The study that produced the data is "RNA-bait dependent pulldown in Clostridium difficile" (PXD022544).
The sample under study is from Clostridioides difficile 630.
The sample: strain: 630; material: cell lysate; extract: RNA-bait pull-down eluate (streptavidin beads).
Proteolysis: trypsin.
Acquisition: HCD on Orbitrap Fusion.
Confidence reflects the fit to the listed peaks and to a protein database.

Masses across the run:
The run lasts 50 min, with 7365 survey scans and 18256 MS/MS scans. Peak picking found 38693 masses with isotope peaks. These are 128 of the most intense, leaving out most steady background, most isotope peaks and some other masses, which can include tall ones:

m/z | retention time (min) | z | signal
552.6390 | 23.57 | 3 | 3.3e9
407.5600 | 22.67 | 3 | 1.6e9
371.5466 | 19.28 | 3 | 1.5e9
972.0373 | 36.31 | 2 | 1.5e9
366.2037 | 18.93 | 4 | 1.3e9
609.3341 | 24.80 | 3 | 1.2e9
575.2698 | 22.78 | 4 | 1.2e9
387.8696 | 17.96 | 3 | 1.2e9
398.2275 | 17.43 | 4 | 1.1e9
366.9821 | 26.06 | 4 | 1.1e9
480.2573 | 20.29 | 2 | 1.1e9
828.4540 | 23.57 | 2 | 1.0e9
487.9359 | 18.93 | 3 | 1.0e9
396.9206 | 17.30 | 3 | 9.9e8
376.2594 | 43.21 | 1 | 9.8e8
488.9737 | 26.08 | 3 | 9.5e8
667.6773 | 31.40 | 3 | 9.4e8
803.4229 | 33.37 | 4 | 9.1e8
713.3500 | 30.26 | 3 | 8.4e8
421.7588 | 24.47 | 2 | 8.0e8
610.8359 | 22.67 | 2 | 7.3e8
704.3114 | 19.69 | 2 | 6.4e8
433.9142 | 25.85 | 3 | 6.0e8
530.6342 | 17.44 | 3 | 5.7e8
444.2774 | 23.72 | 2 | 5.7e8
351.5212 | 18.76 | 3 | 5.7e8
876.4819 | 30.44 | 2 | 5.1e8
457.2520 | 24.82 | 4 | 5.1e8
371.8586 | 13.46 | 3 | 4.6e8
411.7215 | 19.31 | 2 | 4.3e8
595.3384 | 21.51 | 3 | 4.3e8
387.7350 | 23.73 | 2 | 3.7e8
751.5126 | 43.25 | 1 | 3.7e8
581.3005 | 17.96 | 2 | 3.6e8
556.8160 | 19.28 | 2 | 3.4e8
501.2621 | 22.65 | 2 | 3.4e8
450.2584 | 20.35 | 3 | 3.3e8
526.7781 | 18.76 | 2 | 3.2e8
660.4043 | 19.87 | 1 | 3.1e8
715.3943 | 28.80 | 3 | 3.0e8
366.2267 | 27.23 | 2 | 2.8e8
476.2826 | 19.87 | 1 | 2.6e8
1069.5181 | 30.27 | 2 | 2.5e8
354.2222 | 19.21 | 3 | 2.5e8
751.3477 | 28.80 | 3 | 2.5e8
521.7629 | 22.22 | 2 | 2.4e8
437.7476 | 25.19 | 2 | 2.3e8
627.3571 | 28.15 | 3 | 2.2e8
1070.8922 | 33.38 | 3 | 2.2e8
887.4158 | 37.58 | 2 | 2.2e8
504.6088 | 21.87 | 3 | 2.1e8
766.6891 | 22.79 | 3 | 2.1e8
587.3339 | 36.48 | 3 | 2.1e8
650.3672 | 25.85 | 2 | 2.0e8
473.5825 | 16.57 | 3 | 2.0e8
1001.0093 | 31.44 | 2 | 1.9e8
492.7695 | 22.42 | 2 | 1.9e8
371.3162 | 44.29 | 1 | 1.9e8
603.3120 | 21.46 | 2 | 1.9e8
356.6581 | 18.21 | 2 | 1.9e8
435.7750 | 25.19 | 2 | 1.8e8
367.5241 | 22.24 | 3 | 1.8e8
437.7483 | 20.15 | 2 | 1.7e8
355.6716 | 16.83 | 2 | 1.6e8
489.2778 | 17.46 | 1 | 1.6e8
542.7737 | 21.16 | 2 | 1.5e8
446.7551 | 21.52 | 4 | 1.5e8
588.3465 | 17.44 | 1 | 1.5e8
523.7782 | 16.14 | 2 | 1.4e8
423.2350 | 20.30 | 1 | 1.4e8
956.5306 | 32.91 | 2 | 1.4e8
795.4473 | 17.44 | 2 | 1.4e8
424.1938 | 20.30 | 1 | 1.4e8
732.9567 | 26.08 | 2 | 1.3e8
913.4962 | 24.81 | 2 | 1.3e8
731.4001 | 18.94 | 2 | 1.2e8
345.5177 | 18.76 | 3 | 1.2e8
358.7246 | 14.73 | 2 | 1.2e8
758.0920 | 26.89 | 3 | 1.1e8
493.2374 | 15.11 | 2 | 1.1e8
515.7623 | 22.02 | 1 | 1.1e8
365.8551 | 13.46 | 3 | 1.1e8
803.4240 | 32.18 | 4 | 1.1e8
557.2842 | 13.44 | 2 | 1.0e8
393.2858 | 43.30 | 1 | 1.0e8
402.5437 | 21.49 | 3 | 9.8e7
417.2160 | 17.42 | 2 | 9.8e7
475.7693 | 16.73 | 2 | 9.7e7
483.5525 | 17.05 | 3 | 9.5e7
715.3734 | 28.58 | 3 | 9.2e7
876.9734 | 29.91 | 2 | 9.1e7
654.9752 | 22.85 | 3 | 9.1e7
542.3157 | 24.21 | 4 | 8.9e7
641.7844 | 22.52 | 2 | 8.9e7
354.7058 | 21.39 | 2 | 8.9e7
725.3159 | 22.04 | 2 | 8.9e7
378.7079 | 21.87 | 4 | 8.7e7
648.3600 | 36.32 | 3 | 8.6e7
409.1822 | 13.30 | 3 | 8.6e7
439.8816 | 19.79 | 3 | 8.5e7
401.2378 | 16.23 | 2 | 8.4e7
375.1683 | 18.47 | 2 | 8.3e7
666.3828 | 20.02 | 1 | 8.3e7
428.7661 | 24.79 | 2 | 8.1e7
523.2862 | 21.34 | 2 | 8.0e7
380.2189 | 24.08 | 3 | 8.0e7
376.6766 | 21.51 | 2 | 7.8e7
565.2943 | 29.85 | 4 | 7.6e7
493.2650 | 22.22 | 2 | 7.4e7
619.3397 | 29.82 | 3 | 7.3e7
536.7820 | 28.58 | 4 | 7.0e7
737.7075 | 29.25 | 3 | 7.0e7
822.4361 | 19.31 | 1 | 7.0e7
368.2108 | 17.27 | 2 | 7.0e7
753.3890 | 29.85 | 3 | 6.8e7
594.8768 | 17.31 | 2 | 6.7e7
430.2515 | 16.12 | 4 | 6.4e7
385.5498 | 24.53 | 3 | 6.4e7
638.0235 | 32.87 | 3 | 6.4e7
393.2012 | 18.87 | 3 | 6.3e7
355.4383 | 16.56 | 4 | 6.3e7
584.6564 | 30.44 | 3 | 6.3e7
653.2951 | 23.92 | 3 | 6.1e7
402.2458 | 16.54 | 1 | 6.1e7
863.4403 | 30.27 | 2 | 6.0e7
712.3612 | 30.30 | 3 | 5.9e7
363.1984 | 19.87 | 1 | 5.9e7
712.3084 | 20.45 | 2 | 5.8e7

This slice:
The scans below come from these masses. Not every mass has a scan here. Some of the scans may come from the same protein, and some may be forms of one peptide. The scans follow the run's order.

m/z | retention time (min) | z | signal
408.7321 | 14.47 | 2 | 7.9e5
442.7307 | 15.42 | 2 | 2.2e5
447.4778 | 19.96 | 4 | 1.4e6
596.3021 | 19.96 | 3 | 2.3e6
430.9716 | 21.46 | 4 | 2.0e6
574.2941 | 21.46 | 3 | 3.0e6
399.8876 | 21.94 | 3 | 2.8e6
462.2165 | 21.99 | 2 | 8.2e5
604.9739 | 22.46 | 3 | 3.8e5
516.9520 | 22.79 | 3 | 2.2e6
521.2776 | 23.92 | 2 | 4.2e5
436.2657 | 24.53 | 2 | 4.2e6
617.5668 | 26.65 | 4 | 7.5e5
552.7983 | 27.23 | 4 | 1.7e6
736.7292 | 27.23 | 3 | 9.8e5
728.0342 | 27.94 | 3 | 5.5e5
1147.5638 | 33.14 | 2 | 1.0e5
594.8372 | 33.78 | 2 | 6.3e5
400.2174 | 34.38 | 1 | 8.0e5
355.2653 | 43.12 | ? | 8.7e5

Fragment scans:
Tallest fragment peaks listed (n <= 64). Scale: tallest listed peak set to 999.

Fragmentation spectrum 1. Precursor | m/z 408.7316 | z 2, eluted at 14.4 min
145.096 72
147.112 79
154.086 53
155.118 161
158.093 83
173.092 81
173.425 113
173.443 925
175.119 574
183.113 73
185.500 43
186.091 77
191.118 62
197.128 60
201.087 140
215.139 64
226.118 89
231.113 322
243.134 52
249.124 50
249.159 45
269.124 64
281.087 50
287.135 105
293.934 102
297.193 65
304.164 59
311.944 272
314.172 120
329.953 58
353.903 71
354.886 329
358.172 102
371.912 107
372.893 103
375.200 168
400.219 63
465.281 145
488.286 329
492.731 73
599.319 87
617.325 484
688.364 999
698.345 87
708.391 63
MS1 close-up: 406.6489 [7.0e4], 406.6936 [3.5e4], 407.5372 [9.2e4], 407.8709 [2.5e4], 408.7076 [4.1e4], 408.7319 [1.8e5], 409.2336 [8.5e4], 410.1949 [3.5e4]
Labelled peaks:
158.093	y1-NH3+
173.092	int AE-CO
175.119	y1+
183.113	b2-NH3+
201.087	int AE
215.139	int EL-CO
243.134	int EL
287.135	y2-NH3+
304.164	y2+
314.172	int AEL
358.172	y3-NH3+
375.200	y3+
400.219	prec-NH3++
488.286	y4+
599.319	y5-H2O+
617.325	y5+
688.364	y6+
Hits: {"KAELAER": "99%"}
From: Ribonuclease R (rnr, Q185A2)

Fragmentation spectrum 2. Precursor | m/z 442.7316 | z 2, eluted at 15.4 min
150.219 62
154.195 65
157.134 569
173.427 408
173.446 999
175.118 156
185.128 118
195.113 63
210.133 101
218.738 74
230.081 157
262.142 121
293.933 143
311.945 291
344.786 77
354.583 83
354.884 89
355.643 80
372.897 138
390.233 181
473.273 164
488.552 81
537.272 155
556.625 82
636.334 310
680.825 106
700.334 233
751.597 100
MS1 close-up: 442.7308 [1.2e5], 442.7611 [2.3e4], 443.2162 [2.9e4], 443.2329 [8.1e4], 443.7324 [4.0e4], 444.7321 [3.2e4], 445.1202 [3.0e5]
Labelled peaks:
157.134	a2+
185.128	b2+
262.142	y2+
390.233	y3+
473.273	y4-CH4SO+
537.272	y4+
636.334	y5-CH4SO+
700.334	y5+
Hits: {"ALYM(ox)KDK": "80%"}
From: Ribonuclease R (rnr, Q185A2), if the peptide is right

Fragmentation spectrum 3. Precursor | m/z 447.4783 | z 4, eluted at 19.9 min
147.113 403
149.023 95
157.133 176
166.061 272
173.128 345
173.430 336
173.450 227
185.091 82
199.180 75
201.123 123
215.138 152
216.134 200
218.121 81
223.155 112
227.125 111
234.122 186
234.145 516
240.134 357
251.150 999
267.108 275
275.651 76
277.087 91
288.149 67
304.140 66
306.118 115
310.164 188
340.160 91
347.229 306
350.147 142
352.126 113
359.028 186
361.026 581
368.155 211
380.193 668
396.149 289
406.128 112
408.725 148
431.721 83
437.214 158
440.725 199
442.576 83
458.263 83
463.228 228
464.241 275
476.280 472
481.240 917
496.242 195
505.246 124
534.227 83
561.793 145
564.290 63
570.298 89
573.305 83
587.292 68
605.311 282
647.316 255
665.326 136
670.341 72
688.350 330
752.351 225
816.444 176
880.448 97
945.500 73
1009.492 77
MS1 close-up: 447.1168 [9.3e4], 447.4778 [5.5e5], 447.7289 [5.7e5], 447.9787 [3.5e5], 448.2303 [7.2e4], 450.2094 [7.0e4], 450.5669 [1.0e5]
Labelled peaks:
147.113	y1+
173.128	int SL-CO
185.091	int PS
201.123	int SL
216.134	y2-H2O+
223.155	a2+
234.145	y2+
251.150	b2+
267.108	int HE
277.087	int M(ox)E
347.229	y3+
350.147	int HET-H2O
368.155	int HET
380.193	b3+
406.128	int M(ox)EE
408.725	y7-CH4SO++
431.721	y7-H2O++
440.725	y7++
458.263	y4-H2O+
463.228	b4-H2O+
481.240	b4+
496.242	y8-H2O++
505.246	y8++
561.793	y9++
605.311	y5+
647.316	b6-H2O+
665.326	b6+
688.350	y6-CH4SO+
752.351	y6+
816.444	y7-CH4SO+
880.448	y7+
1009.492	y8+
Hits: {"IHETPSLEKM(ox)EELSK": "99%"}
From: Ribonuclease R (rnr, Q185A2)

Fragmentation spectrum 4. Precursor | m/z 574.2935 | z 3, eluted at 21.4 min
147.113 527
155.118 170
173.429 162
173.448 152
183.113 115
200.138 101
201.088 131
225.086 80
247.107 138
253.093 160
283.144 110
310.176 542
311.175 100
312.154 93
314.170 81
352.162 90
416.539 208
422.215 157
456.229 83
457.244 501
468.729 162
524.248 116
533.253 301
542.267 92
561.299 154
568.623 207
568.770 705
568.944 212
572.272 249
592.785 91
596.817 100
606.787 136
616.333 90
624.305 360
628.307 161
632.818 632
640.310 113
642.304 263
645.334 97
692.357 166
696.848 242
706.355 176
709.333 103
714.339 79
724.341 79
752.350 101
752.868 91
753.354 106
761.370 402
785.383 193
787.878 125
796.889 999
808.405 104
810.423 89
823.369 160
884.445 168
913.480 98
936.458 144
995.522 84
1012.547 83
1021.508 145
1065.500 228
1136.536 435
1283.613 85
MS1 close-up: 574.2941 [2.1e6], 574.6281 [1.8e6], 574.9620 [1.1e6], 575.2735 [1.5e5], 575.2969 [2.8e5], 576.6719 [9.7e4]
Labelled peaks:
147.113	y1+
183.113	b2-NH3+
200.138	b2+
201.088	int AE
253.093	int HD
310.176	y2+
311.175	b3-H2O+
312.154	b3-NH3+
314.170	int AEL
352.162	int DVH
457.244	y3+
568.623	prec-NH3+++
572.272	y4+
624.305	b11-NH3++
632.818	b11++
640.310	y10++
696.848	y11++
706.355	b12++
709.333	y5+
752.868	y12-NH3++
761.370	y12++
787.878	b13++
796.889	y13++
808.405	y6+
913.480	b8+
995.522	b9-NH3+
1012.547	b9+
Hits: {"KAELAERDVHDFYK": "99%"}
From: Ribonuclease R (rnr, Q185A2)

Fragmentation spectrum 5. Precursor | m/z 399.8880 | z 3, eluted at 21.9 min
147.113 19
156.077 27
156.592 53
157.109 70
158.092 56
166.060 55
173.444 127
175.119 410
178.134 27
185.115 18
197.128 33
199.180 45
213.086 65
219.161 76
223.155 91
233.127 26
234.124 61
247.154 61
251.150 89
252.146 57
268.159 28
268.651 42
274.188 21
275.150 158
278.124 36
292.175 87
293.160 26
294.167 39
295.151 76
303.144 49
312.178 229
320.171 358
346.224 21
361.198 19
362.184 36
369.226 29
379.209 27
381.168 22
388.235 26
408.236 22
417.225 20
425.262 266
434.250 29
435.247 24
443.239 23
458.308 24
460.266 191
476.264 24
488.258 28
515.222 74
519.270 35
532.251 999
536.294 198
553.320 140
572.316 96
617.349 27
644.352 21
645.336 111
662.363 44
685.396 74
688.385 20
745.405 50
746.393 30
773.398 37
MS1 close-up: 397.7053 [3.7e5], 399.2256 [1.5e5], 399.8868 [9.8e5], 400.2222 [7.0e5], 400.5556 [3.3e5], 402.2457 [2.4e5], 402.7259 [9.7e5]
Labelled peaks:
156.592	y2++
157.109	y1-H2O+
158.092	y1-NH3+
175.119	y1+
213.086	int PD
223.155	int IH-CO
251.150	int IH
268.651	y4-NH3++
292.175	a2+
294.167	y2-H2O+
295.151	y2-NH3+
303.144	b2-NH3+
312.178	y2+
320.171	b2+
379.209	int QIH
408.236	y3-NH3+
417.225	b3+
425.262	y3+
515.222	b4-NH3+
532.251	b4+
536.294	y4-NH3+
553.320	y4+
645.336	b5+
773.398	b6+
Hits: {"RYPDLQIHR": "99%"}
From: Ribonuclease R (rnr, Q185A2)

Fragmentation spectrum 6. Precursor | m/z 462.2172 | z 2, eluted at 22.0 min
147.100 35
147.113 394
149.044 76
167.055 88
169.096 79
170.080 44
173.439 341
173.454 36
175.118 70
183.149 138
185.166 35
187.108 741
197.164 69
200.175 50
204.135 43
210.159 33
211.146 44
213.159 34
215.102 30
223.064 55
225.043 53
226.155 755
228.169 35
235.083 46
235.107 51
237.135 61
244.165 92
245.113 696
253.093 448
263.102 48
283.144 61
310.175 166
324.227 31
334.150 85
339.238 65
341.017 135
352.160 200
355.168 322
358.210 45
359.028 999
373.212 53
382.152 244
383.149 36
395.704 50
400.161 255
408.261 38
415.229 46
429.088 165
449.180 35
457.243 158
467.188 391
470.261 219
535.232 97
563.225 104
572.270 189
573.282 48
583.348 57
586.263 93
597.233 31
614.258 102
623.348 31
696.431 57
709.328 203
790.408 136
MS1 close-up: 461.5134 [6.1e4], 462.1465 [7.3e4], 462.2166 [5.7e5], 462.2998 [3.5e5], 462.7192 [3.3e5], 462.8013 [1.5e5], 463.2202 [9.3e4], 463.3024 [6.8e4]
Relative to scan 4, the neutral mass is about 797.44 Da lighter. The peaks in common include that scan's y1+, y2+, y3+, y4+ and y5+. Shifted by that mass: that scan's b9+ to 215.102 (b2+ here).
Labelled peaks:
147.113	y1+
187.108	a2+
215.102	b2+
310.175	y2+
334.150	b3-H2O+
352.160	b3+
355.168	y5++
400.161	int HDF
449.180	b4-H2O+
457.243	y3+
467.188	b4+
563.225	int HDFY
572.270	y4+
586.263	a5+
614.258	b5+
709.328	y5+
Hits: {"DVHDFYK": "98%"}
From: Ribonuclease R (rnr, Q185A2)

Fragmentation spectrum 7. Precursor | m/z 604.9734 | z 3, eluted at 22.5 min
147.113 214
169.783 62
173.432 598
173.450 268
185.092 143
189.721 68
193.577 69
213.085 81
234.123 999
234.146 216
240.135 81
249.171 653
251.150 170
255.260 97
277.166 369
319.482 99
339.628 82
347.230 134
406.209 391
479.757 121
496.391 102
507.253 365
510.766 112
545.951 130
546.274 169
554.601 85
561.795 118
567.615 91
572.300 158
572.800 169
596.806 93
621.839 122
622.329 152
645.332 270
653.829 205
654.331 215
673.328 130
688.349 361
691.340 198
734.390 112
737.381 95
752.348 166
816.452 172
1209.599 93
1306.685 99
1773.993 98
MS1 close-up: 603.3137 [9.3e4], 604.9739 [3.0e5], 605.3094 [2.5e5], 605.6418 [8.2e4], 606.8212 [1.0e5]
Compared with scan 3, the neutral mass is about 26.01 Da heavier. Recurring here: scan 3's y1+, y2+, y3+, y6+ and y9++. Shifted by that mass: scan 3's b2+ to 277.166, b3+ to 406.209, b4+ to 507.253, b6+ to 691.340.
Labelled peaks:
147.113	y1+
234.146	y2+
249.171	a2+
277.166	b2+
347.230	y3+
406.209	b3+
507.253	b4+
561.795	y9++
653.829	y11++
654.331	y11++ 13C
673.328	b6-H2O+
688.349	y6-CH4SO+
691.340	b6+
752.348	y6+
1209.599	y10+
Hits: {"(+26)-IHETPSLEKM(ox)EELSK": "90%"}
From: Ribonuclease R (rnr, Q185A2)

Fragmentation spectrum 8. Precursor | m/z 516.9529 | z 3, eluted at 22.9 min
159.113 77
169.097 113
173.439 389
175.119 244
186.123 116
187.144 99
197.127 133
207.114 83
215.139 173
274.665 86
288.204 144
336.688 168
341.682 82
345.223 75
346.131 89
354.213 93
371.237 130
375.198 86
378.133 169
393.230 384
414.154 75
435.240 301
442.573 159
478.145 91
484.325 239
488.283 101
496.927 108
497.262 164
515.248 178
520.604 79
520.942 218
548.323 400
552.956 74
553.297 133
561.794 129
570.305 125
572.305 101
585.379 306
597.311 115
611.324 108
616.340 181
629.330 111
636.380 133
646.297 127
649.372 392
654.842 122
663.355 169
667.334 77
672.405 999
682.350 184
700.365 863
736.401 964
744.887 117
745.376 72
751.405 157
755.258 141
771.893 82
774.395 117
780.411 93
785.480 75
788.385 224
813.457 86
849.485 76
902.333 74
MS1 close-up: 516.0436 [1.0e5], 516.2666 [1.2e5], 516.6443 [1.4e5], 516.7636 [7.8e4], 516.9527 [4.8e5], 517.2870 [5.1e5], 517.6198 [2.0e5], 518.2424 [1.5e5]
Labelled peaks:
169.097	b2-NH3+
175.119	y1+
186.123	b2+
274.665	y4++
288.204	y2+
341.682	b7-H2O++
435.240	y3+
484.325	y4-CH4SO+
548.323	y4+
572.305	b5+
611.324	b6-H2O+
629.330	b6+
649.372	y5+
672.405	y6-CH4SO+
682.350	b7-H2O+
700.365	b7+
736.401	y6+
813.457	b8+
849.485	y7+
Hits: {"GKKEEGAISTIM(ox)LR": "99%"}
From: Ribonuclease R (rnr, Q185A2)

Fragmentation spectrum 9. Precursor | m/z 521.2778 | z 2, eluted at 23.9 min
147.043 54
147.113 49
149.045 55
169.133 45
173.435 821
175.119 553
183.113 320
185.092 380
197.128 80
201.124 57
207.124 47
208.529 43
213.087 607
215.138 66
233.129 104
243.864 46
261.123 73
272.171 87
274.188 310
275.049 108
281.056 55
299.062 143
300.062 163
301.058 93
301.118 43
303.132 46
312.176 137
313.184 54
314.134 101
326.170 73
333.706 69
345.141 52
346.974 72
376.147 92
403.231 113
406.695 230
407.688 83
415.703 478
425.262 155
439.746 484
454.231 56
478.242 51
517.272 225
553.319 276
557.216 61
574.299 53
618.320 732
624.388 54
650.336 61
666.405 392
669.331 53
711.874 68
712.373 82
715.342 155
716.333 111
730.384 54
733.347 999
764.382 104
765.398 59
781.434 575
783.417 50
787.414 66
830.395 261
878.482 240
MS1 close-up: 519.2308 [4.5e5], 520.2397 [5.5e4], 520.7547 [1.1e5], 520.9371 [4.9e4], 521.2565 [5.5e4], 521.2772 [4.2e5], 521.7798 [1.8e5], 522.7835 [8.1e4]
Compared with scan 5, this peptide measures about 156.10 Da lighter. The peaks in common include that scan's y1+, y2+, y3+ and y4+. Moved by the same mass: that scan's b3+ to 261.123 (b2+ here), b4+ to 376.147 (b3+ here).
Labelled peaks:
175.119	y1+
233.129	a2+
261.123	b2+
312.176	y2+
326.170	int PDL
333.706	y5++
376.147	b3+
425.262	y3+
439.746	y7++
454.231	int PDLQ
553.319	y4+
666.405	y5+
712.373	b6-H2O+
730.384	b6+
781.434	y6+
878.482	y7+
Hits: {"YPDLQIHR": "99%"}
From: Ribonuclease R (rnr, Q185A2)

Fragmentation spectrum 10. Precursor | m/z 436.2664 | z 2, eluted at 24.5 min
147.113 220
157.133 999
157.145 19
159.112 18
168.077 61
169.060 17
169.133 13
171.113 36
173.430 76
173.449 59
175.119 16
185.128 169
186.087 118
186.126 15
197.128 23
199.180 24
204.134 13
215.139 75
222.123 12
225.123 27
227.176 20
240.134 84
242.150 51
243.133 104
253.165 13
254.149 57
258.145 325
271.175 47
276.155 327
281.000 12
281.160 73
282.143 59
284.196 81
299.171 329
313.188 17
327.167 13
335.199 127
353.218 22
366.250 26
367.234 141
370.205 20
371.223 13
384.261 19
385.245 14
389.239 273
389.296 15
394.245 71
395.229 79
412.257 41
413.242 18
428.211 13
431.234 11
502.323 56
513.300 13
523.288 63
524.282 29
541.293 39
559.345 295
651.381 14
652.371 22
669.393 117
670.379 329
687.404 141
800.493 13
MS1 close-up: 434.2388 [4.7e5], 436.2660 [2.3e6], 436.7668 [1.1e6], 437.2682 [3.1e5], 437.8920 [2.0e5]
Labelled peaks:
147.113	y1+
157.133	a2+
171.113	int GI
185.128	b2+
186.087	int QG
199.180	int II-CO
215.139	int IE-CO
225.123	int IE-H2O
227.176	int II
242.150	int LQ
243.133	int IE
258.145	y2-H2O+
276.155	y2+
284.196	int GII
299.171	int LQG
313.188	b3+
335.199	y6-H2O++
370.205	b4+
389.239	y3+
412.257	int LQGI
413.242	int GIIE
502.323	y4+
559.345	y5+
669.393	y6-H2O+
670.379	y6-NH3+
687.404	y6+
800.493	y7+
Hits: {"ALQGIIEK": "99%"}
From: Ribonuclease R (rnr, Q185A2)

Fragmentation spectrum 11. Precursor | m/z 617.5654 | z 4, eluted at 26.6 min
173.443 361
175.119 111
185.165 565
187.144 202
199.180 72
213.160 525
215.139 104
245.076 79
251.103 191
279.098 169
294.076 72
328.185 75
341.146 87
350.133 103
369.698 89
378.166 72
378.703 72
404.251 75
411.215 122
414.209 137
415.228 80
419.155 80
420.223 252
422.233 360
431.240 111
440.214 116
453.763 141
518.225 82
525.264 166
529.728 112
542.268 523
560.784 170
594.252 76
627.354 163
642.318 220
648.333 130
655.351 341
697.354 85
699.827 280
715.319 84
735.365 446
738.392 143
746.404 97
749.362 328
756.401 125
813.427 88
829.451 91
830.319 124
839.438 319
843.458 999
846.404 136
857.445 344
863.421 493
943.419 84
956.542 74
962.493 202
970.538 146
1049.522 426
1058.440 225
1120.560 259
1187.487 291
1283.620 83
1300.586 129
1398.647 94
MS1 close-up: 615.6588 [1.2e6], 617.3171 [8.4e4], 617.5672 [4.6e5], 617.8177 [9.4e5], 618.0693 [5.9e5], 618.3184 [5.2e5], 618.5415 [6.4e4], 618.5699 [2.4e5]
Labelled peaks:
175.119	y1+
185.165	int IV-CO
187.144	int LT-CO
213.160	int IV
215.139	int LT
251.103	int DY-CO
279.098	int DY
328.185	int IVD
350.133	int DYA
369.698	b6-H2O++
378.166	int VDY
378.703	b6++
414.209	b3+
415.228	y3-NH3+
420.223	b7-H2O++
525.264	y9++
542.268	b4+
560.784	y10++
627.354	a5+
642.318	y11++
648.333	y5+
655.351	b5+
699.827	y12++
735.365	y6+
738.392	b6-H2O+
749.362	y13++
756.401	b6+
829.451	a7+
839.438	b7-H2O+
846.404	y7-NH3+
857.445	b7+
863.421	y7+
962.493	y8+
970.538	b8+
1049.522	y9+
1120.560	y10+
1283.620	y11+
1398.647	y12+
Hits: {"RQEQLTTIVDYASVQSSEKER": "99%"}
From: Ribonuclease R (rnr, Q185A2)

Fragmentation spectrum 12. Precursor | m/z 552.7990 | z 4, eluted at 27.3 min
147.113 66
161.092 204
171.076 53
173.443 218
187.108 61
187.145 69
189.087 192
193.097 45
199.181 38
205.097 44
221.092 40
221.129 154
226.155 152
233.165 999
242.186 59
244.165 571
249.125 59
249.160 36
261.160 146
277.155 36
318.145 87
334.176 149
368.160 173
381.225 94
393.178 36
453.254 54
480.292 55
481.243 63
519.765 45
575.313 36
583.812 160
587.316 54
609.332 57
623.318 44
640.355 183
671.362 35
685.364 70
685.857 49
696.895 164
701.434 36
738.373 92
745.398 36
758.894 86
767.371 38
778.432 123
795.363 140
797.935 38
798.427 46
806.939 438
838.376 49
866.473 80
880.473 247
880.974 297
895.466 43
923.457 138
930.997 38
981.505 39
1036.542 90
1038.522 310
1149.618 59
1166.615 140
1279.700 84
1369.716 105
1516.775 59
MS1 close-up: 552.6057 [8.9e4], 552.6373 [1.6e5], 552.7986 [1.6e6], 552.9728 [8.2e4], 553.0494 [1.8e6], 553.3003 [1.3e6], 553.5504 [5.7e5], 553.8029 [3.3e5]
Labelled peaks:
147.113	y1+
161.092	int ST-CO
171.076	int ST-H2O
189.087	int ST
193.097	int GY-CO
205.097	int FG
221.092	int GY
221.129	int TF-CO
226.155	y2-H2O+
233.165	a2+
242.186	int IK
244.165	y2+
249.125	int TF
249.160	int YI-CO
261.160	b2+
277.155	int YI
334.176	int GYI
368.160	int FGY
381.225	y3+
393.178	int STFG
480.292	y4+
481.243	int FGYI
519.765	y9++
583.812	y10++
587.316	y15+++
609.332	y5+
640.355	y11++
696.895	y12++
738.373	y6+
778.432	y13++
797.935	y14-H2O++
798.427	y14-NH3++
806.939	y14++
866.473	y7+
880.473	y15++
880.974	y15++ 13C
930.997	y16++
981.505	y8+
1038.522	y9+
1166.615	y10+
1279.700	y11+
Hits: {"FISTFGYIIKGDKEEVHPK": "99%"}
From: Ribonuclease R (rnr, Q185A2)

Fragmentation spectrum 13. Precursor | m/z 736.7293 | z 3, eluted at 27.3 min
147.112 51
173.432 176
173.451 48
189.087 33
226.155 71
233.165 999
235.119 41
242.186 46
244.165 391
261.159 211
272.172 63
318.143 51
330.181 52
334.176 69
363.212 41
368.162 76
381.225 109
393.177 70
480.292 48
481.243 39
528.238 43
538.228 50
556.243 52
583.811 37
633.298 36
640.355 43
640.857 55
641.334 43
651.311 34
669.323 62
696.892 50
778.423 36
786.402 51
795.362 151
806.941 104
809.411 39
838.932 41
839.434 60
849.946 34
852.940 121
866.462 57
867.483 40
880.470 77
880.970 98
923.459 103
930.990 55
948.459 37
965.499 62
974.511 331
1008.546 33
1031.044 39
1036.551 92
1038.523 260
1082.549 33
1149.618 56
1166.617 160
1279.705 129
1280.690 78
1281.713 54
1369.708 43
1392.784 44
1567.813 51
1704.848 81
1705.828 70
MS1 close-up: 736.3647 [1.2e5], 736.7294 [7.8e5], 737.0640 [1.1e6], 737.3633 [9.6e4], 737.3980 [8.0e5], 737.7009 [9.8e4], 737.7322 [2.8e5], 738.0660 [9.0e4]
The same neutral mass as scan 12, at another charge and at about the same time. The peaks in common include that scan's y10++, y11+, y11++, y12++, y13++, y14++, y15++ and y16++.
Labelled peaks:
147.112	y1+
189.087	int ST
226.155	y2-H2O+
233.165	a2+
235.119	int HP
242.186	int IK
244.165	y2+
261.159	b2+
330.181	b3-H2O+
334.176	int GYI
363.212	y3-H2O+
368.162	int FGY
381.225	y3+
393.177	int STFG
480.292	y4+
481.243	int FGYI
583.811	y10++
640.355	y11++
640.857	y11++ 13C
696.892	y12++
778.423	y13++
806.941	y14++
866.462	y7+
880.470	y15++
880.970	y15++ 13C
930.990	y16++
965.499	y17-H2O++
974.511	y17++
1031.044	y18++
1038.523	y9+
1166.617	y10+
1279.705	y11+
1392.784	y12+
Hits: {"FISTFGYIIKGDKEEVHPK": "99%"}
From: Ribonuclease R (rnr, Q185A2)

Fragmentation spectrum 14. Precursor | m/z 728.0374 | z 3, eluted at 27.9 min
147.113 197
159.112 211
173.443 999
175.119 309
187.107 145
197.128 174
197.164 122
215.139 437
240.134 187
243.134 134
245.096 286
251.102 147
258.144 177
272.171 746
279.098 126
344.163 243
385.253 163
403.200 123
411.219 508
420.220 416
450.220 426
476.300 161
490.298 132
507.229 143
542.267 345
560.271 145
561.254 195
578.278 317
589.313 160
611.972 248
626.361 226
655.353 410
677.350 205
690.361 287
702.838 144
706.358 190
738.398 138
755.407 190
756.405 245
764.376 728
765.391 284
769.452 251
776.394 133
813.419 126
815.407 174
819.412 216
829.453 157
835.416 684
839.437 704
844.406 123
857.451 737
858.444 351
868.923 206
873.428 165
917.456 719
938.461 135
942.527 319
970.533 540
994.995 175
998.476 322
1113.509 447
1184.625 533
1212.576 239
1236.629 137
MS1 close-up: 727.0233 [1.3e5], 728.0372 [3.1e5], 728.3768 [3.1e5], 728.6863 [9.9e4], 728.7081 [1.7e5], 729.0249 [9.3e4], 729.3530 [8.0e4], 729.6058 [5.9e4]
Against scan 11, this peptide measures about 285.14 Da lighter. Shared peaks include scan 11's b4+, b5+, b6+, b7+ and b8+. Shifted by that mass: that scan's y6+ to 450.220 (y4+ here), y7+ to 578.278 (y5+ here), y8+ to 677.350 (y6+ here), y9+ to 764.376 (y7+ here), y10+ to 835.416 (y8+ here).
Labelled peaks:
147.113	y1+
159.112	int SV-CO
187.107	int SV
197.128	int LT-H2O
215.139	int LT
251.102	int DY-CO
258.144	y2-H2O+
279.098	int DY
420.220	b7-H2O++
450.220	y4+
542.267	b4+
560.271	y5-H2O+
561.254	y5-NH3+
578.278	y5+
655.353	b5+
677.350	y6+
738.398	b6-H2O+
756.405	b6+
764.376	y7+
829.453	a7+
835.416	y8+
839.437	b7-H2O+
857.451	b7+
858.444	b15-NH3++
970.533	b8+
998.476	y9+
1113.509	y10+
1184.625	b10+
1212.576	y11+
Hits: {"RQEQLTTIVDYASVQSSEK": "99%"}
From: Ribonuclease R (rnr, Q185A2)

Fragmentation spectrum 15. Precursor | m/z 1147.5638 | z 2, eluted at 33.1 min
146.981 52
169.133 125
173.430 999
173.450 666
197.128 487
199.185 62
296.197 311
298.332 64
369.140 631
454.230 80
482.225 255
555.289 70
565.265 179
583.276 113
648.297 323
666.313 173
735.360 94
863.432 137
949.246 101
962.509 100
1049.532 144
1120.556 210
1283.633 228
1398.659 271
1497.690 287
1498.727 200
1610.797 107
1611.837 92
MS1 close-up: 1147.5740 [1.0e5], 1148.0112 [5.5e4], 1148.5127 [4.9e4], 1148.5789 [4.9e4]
Compared with scan 11, this peptide measures about 173.12 Da lighter. Shared peaks include scan 11's y6+, y7+, y8+, y9+, y10+, y11+ and y12+. Shifted by that mass: scan 11's b4+ to 369.140 (b3+ here), b5+ to 482.225 (b4+ here), b6+ to 583.276 (b5+ here).
Labelled peaks:
369.140	b3+
454.230	a4+
482.225	b4+
565.265	b5-H2O+
583.276	b5+
666.313	b6-H2O+
735.360	y6+
863.432	y7+
962.509	y8+
1049.532	y9+
1120.556	y10+
1283.633	y11+
1398.659	y12+
1497.690	y13+
1610.797	y14+
Hits: {"(pyro)-QEQLTTIVDYASVQSSEKER": "99%"}
From: Ribonuclease R (rnr, Q185A2)

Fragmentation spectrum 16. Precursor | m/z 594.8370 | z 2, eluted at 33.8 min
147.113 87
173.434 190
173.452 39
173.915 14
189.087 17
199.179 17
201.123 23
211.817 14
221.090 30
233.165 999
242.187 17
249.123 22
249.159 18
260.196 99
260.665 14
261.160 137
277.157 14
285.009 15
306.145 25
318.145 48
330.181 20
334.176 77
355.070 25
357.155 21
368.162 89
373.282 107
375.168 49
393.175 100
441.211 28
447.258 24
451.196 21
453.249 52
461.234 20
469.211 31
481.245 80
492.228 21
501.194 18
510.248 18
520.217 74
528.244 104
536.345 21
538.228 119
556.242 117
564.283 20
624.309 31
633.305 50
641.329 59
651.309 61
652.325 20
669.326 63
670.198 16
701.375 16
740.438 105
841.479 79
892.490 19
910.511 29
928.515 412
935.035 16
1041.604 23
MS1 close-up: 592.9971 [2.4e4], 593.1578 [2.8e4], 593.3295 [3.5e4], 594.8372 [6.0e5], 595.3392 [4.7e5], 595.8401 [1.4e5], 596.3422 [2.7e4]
Relative to scan 13, this peptide measures about 1019.51 Da lighter. Shared peaks include scan 13's b2+ and y1+. Moved by the same mass: that scan's y11+ to 260.196 (y2+ here), y12+ to 373.282 (y3+ here).
Labelled peaks:
147.113	y1+
189.087	int ST
201.123	int IS
221.090	int GY
233.165	a2+
242.187	y2-H2O+
249.123	int TF
249.159	int YI-CO
260.196	y2+
261.160	b2+
277.157	int YI
306.145	int TFG
330.181	b3-H2O+
334.176	int GYI
368.162	int FGY
373.282	y3+
393.175	int STFG
447.258	int GYII
469.211	int TFGY
481.245	int FGYI
536.345	y4+
740.438	y6+
841.479	y7+
910.511	y8-H2O+
928.515	y8+
1041.604	y9+
Hits: {"FISTFGYIIK": "99%"}
From: Ribonuclease R (rnr, Q185A2)

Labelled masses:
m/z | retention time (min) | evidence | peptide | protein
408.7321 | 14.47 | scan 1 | KAELAER | rnr
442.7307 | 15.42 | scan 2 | ALYM(ox)KDK (uncertain) | rnr, if the peptide is right
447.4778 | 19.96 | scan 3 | IHETPSLEKM(ox)EELSK | rnr
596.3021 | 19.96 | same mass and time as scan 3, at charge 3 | IHETPSLEKM(ox)EELSK | rnr
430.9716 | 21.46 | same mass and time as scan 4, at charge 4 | KAELAERDVHDFYK | rnr
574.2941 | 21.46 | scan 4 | KAELAERDVHDFYK | rnr
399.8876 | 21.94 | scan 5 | RYPDLQIHR | rnr
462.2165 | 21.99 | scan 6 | DVHDFYK | rnr
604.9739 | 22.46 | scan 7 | (+26)-IHETPSLEKM(ox)EELSK | rnr
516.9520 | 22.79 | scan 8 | GKKEEGAISTIM(ox)LR | rnr
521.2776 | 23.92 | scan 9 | YPDLQIHR | rnr
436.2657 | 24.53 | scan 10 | ALQGIIEK | rnr
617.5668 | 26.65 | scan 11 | RQEQLTTIVDYASVQSSEKER | rnr
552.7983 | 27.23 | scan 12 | FISTFGYIIKGDKEEVHPK | rnr
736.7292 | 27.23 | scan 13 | FISTFGYIIKGDKEEVHPK | rnr
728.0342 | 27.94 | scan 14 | RQEQLTTIVDYASVQSSEK | rnr
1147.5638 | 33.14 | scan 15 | (pyro)-QEQLTTIVDYASVQSSEKER | rnr
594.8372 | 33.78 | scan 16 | FISTFGYIIK | rnr
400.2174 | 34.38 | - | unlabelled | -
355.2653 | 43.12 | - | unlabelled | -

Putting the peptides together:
- Scans 1, 3, 4, 5, 6, 7, 8, 9, 10, 11, 12, 13, 14, 15 and 16: 13 peptides of Ribonuclease R (rnr, Q185A2). These scans cover residues 473-514, 517-530, 561-569 and 583-617 of its 711 residues. Scan 2 may belong here too.